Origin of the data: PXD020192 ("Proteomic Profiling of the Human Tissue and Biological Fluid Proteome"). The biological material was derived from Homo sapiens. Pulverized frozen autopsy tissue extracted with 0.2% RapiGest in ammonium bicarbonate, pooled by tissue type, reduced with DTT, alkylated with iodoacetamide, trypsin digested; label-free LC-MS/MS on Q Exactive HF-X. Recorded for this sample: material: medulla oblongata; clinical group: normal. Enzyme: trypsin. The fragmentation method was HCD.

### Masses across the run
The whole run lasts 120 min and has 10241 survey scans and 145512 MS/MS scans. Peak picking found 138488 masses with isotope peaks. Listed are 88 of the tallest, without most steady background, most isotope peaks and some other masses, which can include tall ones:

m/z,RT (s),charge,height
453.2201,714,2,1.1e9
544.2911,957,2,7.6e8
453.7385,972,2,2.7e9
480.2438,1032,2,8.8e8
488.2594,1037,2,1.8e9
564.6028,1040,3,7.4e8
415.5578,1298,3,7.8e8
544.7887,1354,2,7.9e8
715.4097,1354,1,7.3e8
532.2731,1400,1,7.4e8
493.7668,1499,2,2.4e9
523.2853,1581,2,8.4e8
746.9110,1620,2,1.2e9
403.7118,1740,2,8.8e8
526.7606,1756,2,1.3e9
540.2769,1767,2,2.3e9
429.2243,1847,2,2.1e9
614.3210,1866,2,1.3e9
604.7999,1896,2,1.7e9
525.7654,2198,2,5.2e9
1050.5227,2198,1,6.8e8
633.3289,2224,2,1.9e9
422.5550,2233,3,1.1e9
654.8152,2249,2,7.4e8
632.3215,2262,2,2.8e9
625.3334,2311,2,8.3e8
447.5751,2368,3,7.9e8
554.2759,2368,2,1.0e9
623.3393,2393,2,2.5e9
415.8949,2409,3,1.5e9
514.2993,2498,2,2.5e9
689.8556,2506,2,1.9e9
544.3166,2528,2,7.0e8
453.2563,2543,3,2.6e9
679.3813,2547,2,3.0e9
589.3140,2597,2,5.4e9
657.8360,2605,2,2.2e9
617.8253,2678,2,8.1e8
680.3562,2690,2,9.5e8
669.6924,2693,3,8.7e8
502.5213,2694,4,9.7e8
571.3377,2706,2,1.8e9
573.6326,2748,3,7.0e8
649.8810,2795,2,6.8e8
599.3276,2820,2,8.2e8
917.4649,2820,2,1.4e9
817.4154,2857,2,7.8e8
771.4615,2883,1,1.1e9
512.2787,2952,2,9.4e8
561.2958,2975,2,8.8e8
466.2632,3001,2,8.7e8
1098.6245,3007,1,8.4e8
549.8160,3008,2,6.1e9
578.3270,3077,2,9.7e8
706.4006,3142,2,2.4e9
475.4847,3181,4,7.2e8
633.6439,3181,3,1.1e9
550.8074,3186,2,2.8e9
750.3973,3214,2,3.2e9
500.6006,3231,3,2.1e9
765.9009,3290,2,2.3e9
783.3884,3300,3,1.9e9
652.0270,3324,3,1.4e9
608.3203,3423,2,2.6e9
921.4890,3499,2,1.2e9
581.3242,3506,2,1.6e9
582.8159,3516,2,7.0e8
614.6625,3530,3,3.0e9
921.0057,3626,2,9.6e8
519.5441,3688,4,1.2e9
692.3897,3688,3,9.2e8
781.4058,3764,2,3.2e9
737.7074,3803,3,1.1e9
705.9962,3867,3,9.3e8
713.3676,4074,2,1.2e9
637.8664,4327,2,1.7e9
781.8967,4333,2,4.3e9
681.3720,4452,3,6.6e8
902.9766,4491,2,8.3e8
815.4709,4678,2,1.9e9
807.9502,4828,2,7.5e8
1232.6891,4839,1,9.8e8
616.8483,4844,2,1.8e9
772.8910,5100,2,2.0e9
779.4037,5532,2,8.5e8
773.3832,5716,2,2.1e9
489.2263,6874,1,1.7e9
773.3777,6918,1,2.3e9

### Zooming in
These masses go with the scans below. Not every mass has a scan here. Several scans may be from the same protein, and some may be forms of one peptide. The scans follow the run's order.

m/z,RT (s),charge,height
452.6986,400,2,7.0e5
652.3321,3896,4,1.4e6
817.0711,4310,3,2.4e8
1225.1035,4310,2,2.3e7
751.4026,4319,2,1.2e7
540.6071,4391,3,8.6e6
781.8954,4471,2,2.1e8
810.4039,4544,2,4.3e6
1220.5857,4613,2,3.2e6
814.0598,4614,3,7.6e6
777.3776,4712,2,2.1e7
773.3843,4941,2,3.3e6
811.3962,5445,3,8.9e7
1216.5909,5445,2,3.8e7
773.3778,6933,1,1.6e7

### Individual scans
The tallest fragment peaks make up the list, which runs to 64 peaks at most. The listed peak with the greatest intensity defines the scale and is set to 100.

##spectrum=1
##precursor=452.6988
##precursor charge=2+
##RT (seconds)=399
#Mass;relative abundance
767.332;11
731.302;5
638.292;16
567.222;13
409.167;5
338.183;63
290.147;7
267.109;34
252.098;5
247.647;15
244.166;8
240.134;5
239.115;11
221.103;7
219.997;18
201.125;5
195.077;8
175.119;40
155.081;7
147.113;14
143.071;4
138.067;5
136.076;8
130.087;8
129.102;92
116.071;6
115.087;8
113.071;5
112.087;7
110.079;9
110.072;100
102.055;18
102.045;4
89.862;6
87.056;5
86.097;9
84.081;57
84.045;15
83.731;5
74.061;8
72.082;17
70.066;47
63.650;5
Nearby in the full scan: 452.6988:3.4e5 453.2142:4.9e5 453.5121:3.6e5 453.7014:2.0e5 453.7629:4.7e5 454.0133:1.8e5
Explained peaks: E-H2O immonium at 84.045 | N immonium at 87.056 | E immonium at 102.055 | H immonium at 110.072 | R-NH3 immonium at 112.087 | Y immonium at 136.076 | y1 at 175.119 | a2 at 239.115 | b2 at 267.109 | y2 at 338.183 | b5 at 567.222 | y5 at 638.292 | y6 at 767.332
Proposed sequence: HEANDYR - 95%
From: Glial fibrillary acidic protein (GFAP, P14136)

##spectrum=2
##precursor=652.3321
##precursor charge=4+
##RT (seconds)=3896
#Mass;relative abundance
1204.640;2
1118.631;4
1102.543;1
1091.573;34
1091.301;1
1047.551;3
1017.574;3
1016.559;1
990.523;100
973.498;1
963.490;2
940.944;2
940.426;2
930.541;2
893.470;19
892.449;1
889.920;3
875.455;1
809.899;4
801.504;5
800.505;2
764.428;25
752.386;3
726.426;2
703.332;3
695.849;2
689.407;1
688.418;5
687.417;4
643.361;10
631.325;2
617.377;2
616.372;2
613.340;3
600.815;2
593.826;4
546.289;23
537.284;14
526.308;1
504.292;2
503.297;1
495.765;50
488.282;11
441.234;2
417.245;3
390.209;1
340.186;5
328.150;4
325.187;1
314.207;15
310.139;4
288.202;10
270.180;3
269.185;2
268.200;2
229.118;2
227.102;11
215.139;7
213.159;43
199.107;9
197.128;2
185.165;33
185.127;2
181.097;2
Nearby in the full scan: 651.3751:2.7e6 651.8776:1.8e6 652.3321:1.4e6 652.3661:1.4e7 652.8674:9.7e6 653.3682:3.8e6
Explained peaks: y3 at 417.245 | b4 at 526.308 | b5 at 613.340 | y11++ at 631.325 | y12++ at 695.849 | b6 at 726.426 | y13++ at 752.386 | y14++ at 809.899 | y15++ at 889.920 | b9 at 1102.543
Proposed sequence: RQLQSLTC[+57.0215]DLESLRGTNESLER via the M+1 peak - 90%
From: Glial fibrillary acidic protein (GFAP, P14136)

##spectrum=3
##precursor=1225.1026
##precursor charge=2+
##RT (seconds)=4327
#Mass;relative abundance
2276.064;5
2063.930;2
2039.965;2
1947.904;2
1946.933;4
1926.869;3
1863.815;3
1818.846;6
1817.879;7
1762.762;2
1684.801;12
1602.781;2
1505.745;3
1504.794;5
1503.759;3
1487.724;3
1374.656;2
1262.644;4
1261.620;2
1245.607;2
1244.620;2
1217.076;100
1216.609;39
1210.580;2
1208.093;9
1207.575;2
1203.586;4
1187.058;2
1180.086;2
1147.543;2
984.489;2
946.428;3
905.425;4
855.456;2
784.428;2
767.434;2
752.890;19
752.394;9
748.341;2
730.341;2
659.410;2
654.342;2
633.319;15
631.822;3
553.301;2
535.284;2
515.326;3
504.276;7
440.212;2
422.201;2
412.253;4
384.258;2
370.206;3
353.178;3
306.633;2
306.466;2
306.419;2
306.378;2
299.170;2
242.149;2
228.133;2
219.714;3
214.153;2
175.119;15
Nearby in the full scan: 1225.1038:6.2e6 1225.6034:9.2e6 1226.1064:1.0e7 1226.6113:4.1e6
Explained peaks: y1 at 175.119 | a2 at 214.153 | b2 at 242.149 | b3-NH3 at 353.178 | b3 at 370.206 | b4-NH3 at 440.212 | y4 at 504.276 | b5-NH3 at 553.301 | y5 at 633.319 | b6-NH3 at 654.342 | y6-NH3 at 730.341 | y13++ at 752.394 | y8 at 905.425 | b8 at 946.428 | precursor-NH3++ at 1216.609 | y11-NH3 at 1244.620 | y13 at 1503.759 | b15-H2O at 1684.801
Proposed sequence: QLQSLTC[+57.0215]DLESLRGTNESLER - 90%
From: Glial fibrillary acidic protein (GFAP, P14136)

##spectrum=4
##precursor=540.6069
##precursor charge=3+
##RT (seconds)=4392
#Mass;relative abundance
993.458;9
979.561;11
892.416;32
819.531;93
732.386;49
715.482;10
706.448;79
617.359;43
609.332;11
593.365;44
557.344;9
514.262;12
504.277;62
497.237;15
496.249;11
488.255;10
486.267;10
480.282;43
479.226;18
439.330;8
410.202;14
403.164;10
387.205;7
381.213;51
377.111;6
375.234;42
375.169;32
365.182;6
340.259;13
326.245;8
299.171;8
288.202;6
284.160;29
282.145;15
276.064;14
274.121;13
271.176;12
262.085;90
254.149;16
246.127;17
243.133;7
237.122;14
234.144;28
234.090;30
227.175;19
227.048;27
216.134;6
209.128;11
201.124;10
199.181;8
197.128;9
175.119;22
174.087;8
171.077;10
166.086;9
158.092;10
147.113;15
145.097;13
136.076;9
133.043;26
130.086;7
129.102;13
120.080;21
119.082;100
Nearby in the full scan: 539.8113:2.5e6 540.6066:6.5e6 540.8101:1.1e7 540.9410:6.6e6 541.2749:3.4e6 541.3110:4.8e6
Explained peaks: C(cam) immonium at 133.043 | a1 at 158.092 | y1 at 175.119 | a2 at 271.176 | b2-NH3 at 282.145 | y2 at 288.202 | b2 at 299.171 | LTC[+57.0215] internal at 375.169 | y3 at 375.234 | TC[+57.0215]D internal at 377.111 | b3-NH3 at 410.202 | y4-H2O at 486.267 | b4-H2O at 496.249 | y8++ at 497.237 | y4 at 504.277 | b4 at 514.262 | b5-H2O at 609.332 | y5 at 617.359 | y6 at 732.386 | y7 at 892.416 | y8 at 993.458
Proposed sequence: [+57.0215]-QLQSLTC[+57.0215]DLESLR - 65%
From: Glial fibrillary acidic protein (GFAP, P14136), if the peptide is right

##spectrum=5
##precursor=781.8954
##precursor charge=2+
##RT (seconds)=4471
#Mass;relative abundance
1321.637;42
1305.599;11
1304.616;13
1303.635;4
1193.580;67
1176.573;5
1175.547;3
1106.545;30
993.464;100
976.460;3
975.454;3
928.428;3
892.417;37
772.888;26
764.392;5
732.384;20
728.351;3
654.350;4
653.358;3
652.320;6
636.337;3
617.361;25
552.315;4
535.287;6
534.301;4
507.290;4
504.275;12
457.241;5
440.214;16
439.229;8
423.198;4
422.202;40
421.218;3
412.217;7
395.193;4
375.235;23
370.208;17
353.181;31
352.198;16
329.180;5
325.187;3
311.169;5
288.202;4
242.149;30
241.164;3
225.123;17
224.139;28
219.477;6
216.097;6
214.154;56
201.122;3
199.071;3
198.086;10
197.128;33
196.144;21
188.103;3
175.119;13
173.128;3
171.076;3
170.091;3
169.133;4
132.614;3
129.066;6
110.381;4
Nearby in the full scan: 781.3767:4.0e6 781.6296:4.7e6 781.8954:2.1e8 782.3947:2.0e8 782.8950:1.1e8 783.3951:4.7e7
Relative to scan 3, the neutral mass is about 886.41 Da lighter. Recurring here: scan 3's b2, b3 and y1.
Explained peaks: SL-CO internal at 173.128 | y1 at 175.119 | QS-CO internal at 188.103 | QS-H2O internal at 198.086 | SL internal at 201.122 | a2 at 214.154 | QS internal at 216.097 | b2-H2O at 224.139 | b2-NH3 at 225.123 | b2 at 242.149 | y2 at 288.202 | LQS-H2O internal at 311.169 | LQS internal at 329.180 | b3-H2O at 352.198 | b3-NH3 at 353.181 | b3 at 370.208 | y3 at 375.235 | b4-H2O at 439.229 | b4-NH3 at 440.214 | b4 at 457.241 | y4 at 504.275 | b5-H2O at 552.315 | y5 at 617.361 | y11-H2O++ at 652.320 | b6-H2O at 653.358 | b6-NH3 at 654.350 | y6 at 732.384 | precursor-H2O++ at 772.888 | y7 at 892.417 | y8-H2O at 975.454 | y8-H2O M+1 at 976.460 | y8 at 993.464 | y9 at 1106.545 | y10 at 1193.580 | y11-H2O at 1303.635 | y11-NH3 at 1304.616 | y11 at 1321.637
Proposed sequence: QLQSLTC[+57.0215]DLESLR - 99%
From: Glial fibrillary acidic protein (GFAP, P14136)

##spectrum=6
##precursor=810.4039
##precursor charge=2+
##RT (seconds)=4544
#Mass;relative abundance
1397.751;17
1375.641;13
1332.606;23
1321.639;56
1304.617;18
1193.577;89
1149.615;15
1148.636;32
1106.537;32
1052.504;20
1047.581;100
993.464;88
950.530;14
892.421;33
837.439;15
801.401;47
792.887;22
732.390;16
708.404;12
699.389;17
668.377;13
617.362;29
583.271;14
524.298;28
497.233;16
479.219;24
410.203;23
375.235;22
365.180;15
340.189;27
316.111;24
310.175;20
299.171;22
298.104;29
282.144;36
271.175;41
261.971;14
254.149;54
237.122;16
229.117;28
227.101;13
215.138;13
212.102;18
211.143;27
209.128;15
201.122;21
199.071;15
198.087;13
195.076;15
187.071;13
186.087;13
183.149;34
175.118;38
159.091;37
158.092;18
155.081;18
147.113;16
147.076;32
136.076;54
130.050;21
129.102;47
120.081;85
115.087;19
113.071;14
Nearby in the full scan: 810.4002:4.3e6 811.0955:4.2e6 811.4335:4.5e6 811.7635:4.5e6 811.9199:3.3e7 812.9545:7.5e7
Compared with scan 5, this peptide measures about 57.02 Da heavier. Shared peaks include scan 5's y3, y5, y6, y7, y8, y9, y10 and y11. Shifted by that mass: that scan's b2 to 299.171.
Explained peaks: a1 at 158.092 | y1 at 175.118 | b1 at 186.087 | a2 at 271.175 | b2-NH3 at 282.144 | b2 at 299.171 | y3 at 375.235 | b3-NH3 at 410.203 | y8++ at 497.233 | y5 at 617.362 | y6 at 732.390 | precursor-H2O++ at 801.401 | y7 at 892.421 | y8 at 993.464 | y9 at 1106.537 | y10 at 1193.577 | y11-NH3 at 1304.617 | y11 at 1321.639 | b11 at 1332.606
Proposed sequence: [+57.0215]-QLQSLTC[+57.0215]DLESLR - 70%
From: Glial fibrillary acidic protein (GFAP, P14136), if the peptide is right

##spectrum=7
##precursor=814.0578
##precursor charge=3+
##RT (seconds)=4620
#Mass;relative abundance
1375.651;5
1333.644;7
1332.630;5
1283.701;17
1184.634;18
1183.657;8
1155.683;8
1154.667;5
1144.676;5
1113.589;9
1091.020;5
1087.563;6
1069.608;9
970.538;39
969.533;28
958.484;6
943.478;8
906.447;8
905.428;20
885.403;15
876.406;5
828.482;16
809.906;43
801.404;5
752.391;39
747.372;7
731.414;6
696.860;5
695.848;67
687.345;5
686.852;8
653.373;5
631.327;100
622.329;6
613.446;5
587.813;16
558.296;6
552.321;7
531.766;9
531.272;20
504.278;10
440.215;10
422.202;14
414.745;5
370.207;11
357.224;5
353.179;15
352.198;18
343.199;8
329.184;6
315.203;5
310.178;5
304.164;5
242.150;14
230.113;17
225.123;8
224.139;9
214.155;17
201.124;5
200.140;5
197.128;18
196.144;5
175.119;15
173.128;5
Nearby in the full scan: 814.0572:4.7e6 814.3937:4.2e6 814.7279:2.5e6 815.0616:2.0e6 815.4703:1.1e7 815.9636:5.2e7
Relative to scan 3, the neutral mass is about 9.04 Da lighter. Recurring here: scan 3's b2, b3, y1, y4, y8 and y13++.
Explained peaks: SL-CO internal at 173.128 | y1 at 175.119 | SL internal at 201.124 | a2 at 214.155 | b2-H2O at 224.139 | b2-NH3 at 225.123 | b2 at 242.150 | y2 at 304.164 | LQS internal at 329.184 | b3-H2O at 352.198 | b3-NH3 at 353.179 | SLR internal at 357.224 | b3 at 370.207 | b4-NH3 at 440.215 | y4 at 504.278 | y9++ at 531.272 | b5-H2O at 552.321 | y10++ at 587.813 | y11-H2O++ at 622.329 | y11++ at 631.327 | y12-H2O++ at 686.852 | y12-NH3++ at 687.345 | y12++ at 695.848 | y6 at 747.372 | y13++ at 752.391 | y14-NH3++ at 801.404 | y14++ at 809.906 | y15-H2O++ at 876.406 | y15++ at 885.403 | y8 at 905.428 | y19-H2O++ at 1091.020
Proposed sequence: QLQSLTC[+47.9847]DLESLRGTNESLER - 90%
From: Glial fibrillary acidic protein (GFAP, P14136)

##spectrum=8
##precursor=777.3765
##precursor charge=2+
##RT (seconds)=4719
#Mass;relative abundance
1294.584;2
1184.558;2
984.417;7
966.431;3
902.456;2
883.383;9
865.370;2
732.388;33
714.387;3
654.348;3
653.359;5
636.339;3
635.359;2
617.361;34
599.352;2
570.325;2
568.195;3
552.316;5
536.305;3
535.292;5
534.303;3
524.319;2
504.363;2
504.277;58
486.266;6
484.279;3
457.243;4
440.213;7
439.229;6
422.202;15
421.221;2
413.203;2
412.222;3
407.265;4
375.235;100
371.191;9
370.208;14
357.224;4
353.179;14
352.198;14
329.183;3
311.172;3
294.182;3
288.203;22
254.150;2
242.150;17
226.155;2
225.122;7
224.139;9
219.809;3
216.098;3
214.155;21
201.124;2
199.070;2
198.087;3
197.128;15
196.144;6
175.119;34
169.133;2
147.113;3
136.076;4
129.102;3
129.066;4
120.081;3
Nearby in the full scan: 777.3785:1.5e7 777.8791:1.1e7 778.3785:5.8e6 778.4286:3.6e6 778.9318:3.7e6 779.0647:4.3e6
Compared with scan 5, this peptide measures about 9.04 Da lighter. The peaks in common include that scan's b3, b4, y1, y2, y3, y4, y5 and y6. Shifted by that mass: scan 5's y7 to 883.383.
Explained peaks: y1 at 175.119 | QS-H2O internal at 198.087 | SL internal at 201.124 | a2 at 214.155 | QS internal at 216.098 | b2-H2O at 224.139 | b2-NH3 at 225.122 | b2 at 242.150 | y2 at 288.203 | LQS-H2O internal at 311.172 | LQS internal at 329.183 | b3-H2O at 352.198 | b3-NH3 at 353.179 | y3-H2O at 357.224 | b3 at 370.208 | y3 at 375.235 | b4-H2O at 439.229 | b4-NH3 at 440.213 | b4 at 457.243 | y4-H2O at 486.266 | y4 at 504.277 | b5-H2O at 552.316 | b5 at 570.325 | y5-H2O at 599.352 | y5 at 617.361 | b6-H2O at 653.359 | b6-NH3 at 654.348 | y6 at 732.388 | y7-H2O at 865.370 | y7 at 883.383 | y11-H2O at 1294.584
Proposed sequence: QLQSLTC[+47.9847]DLESLR - 90%
From: Glial fibrillary acidic protein (GFAP, P14136)

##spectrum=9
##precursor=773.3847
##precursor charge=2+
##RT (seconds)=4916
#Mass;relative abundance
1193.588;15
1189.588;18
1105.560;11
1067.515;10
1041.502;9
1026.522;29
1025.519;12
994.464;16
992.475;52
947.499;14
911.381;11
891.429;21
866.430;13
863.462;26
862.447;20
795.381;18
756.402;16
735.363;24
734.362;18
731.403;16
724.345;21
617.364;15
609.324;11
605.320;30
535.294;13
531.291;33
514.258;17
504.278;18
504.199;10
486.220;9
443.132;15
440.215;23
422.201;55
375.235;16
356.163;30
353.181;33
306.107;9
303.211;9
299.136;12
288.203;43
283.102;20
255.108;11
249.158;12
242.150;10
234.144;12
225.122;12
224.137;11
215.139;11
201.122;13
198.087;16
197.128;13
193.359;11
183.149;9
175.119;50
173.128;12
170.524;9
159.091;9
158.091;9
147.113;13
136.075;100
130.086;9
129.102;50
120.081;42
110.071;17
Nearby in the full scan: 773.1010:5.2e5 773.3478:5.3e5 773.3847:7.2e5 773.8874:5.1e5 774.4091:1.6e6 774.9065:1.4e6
Against scan 5, the neutral mass is about 17.02 Da lighter. Shared peaks include scan 5's y1, y2, y3, y4, y5 and y10. Moved by the same mass: scan 5's b2 to 225.122, b3 to 353.181, b4 to 440.215.
Explained peaks: y1-NH3 at 158.091 | y1 at 175.119 | a2 at 197.128 | b2 at 225.122 | y2 at 288.203 | b3 at 353.181 | y3 at 375.235 | b4-H2O at 422.201 | b4 at 440.215 | y4 at 504.278 | b5-H2O at 535.294 | y5 at 617.364 | b8-H2O at 911.381 | y10 at 1193.588
Proposed sequence: [-17.0265]-QLQSLTC[+57.0215]DLESLR - 99%
From: Glial fibrillary acidic protein (GFAP, P14136)

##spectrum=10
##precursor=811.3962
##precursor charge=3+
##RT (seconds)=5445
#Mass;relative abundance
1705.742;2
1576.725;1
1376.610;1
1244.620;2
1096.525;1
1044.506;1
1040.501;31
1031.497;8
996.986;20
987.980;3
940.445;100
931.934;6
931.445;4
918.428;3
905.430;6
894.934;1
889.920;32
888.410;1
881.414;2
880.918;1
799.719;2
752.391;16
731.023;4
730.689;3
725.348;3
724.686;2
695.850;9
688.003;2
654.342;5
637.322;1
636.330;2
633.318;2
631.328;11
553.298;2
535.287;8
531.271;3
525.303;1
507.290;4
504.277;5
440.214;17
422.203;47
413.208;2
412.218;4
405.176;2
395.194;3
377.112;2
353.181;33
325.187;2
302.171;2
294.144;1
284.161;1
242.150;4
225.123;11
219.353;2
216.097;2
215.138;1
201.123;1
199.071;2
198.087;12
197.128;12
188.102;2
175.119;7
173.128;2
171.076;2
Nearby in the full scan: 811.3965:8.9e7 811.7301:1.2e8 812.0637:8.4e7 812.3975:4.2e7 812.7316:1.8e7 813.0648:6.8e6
Against scan 3, the neutral mass is about 17.02 Da lighter. Recurring here: that scan's y1, y4, y5, y8 and y13++. Shifted by that mass: scan 3's b2 to 225.123, b3 to 353.181.
Explained peaks: SL-CO internal at 173.128 | y1 at 175.119 | QS-CO internal at 188.102 | a2 at 197.128 | QS-H2O internal at 198.087 | SL internal at 201.123 | LT internal at 215.138 | QS internal at 216.097 | b2 at 225.123 | LQ internal at 242.150 | SLT-H2O internal at 284.161 | SLT internal at 302.171 | a3 at 325.187 | b3 at 353.181 | TC[+57.0215]D internal at 377.112 | a4 at 412.218 | b4-H2O at 422.203 | b4 at 440.214 | y4 at 504.277 | a5 at 525.303 | y9++ at 531.271 | b5-H2O at 535.287 | b5 at 553.298 | y11++ at 631.328 | y5 at 633.318 | b6-H2O at 636.330 | b6-NH3 at 637.322 | b6 at 654.342 | y12++ at 695.850 | y13++ at 752.391 | y15-H2O++ at 880.918 | y15-NH3++ at 881.414 | y8-NH3 at 888.410 | y15++ at 889.920 | y8 at 905.430 | y16-H2O++ at 931.445 | y16-NH3++ at 931.934 | y16++ at 940.445 | y17-H2O++ at 987.980 | y17++ at 996.986 | y18-H2O++ at 1031.497 | y18++ at 1040.501 | y9-NH3 at 1044.506 | y11-NH3 at 1244.620
Proposed sequence: [-17.0265]-QLQSLTC[+57.0215]DLESLRGTNESLER - 99%
From: Glial fibrillary acidic protein (GFAP, P14136)

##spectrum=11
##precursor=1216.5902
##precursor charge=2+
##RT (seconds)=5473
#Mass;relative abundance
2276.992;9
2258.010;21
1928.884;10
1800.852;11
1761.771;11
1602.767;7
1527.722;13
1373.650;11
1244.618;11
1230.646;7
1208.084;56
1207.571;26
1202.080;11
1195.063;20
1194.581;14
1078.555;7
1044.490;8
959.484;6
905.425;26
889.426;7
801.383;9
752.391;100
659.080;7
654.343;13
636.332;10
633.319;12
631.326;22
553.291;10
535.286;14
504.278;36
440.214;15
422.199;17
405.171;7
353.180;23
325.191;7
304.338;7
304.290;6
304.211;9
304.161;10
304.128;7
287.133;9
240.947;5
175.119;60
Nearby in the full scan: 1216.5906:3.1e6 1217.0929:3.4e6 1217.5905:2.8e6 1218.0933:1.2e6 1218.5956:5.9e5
The same neutral mass as scan 10, at another charge and at about the same time. The peaks in common include scan 10's b5, b6, y1, y4, y5, y8, y11++ and y13++.
Explained peaks: y1 at 175.119 | y2-NH3 at 287.133 | y2 at 304.161 | a3 at 325.191 | b3 at 353.180 | b4-H2O at 422.199 | b4 at 440.214 | y4 at 504.278 | b5-H2O at 535.286 | b5 at 553.291 | y11++ at 631.326 | y5 at 633.319 | b6-H2O at 636.332 | b6 at 654.343 | y13++ at 752.391 | y14-NH3++ at 801.383 | y8 at 905.425 | y9-NH3 at 1044.490 | precursor-H2O++ at 1207.571 | precursor-NH3++ at 1208.084 | y11-NH3 at 1244.618 | y12-NH3 at 1373.650 | b13 at 1527.722 | b17 at 1928.884
Proposed sequence: [-17.0265]-QLQSLTC[+57.0215]DLESLRGTNESLER - 99%
From: Glial fibrillary acidic protein (GFAP, P14136)

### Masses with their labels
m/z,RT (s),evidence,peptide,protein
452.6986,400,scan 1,HEANDYR,GFAP
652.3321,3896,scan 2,RQLQSLTC[+57.0215]DLESLRGTNESLER via the M+1 peak,GFAP
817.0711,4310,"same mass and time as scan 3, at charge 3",QLQSLTC[+57.0215]DLESLRGTNESLER,GFAP
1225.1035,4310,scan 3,QLQSLTC[+57.0215]DLESLRGTNESLER,GFAP
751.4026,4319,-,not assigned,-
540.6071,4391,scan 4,[+57.0215]-QLQSLTC[+57.0215]DLESLR (uncertain),"GFAP, if the peptide is right"
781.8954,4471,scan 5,QLQSLTC[+57.0215]DLESLR,GFAP
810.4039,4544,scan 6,[+57.0215]-QLQSLTC[+57.0215]DLESLR (uncertain),"GFAP, if the peptide is right"
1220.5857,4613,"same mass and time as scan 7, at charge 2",QLQSLTC[+47.9847]DLESLRGTNESLER,GFAP
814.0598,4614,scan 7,QLQSLTC[+47.9847]DLESLRGTNESLER,GFAP
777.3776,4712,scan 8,QLQSLTC[+47.9847]DLESLR,GFAP
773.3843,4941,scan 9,[-17.0265]-QLQSLTC[+57.0215]DLESLR,GFAP
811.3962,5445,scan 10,[-17.0265]-QLQSLTC[+57.0215]DLESLRGTNESLER,GFAP
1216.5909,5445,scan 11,[-17.0265]-QLQSLTC[+57.0215]DLESLRGTNESLER,GFAP
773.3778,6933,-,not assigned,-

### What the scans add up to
- Scans 1, 2, 3, 5, 7, 8, 9, 10 and 11: 4 peptides of Glial fibrillary acidic protein (GFAP, P14136). These scans cover residues 280-308 of its 432 residues. Scans 4 and 6 may belong here too.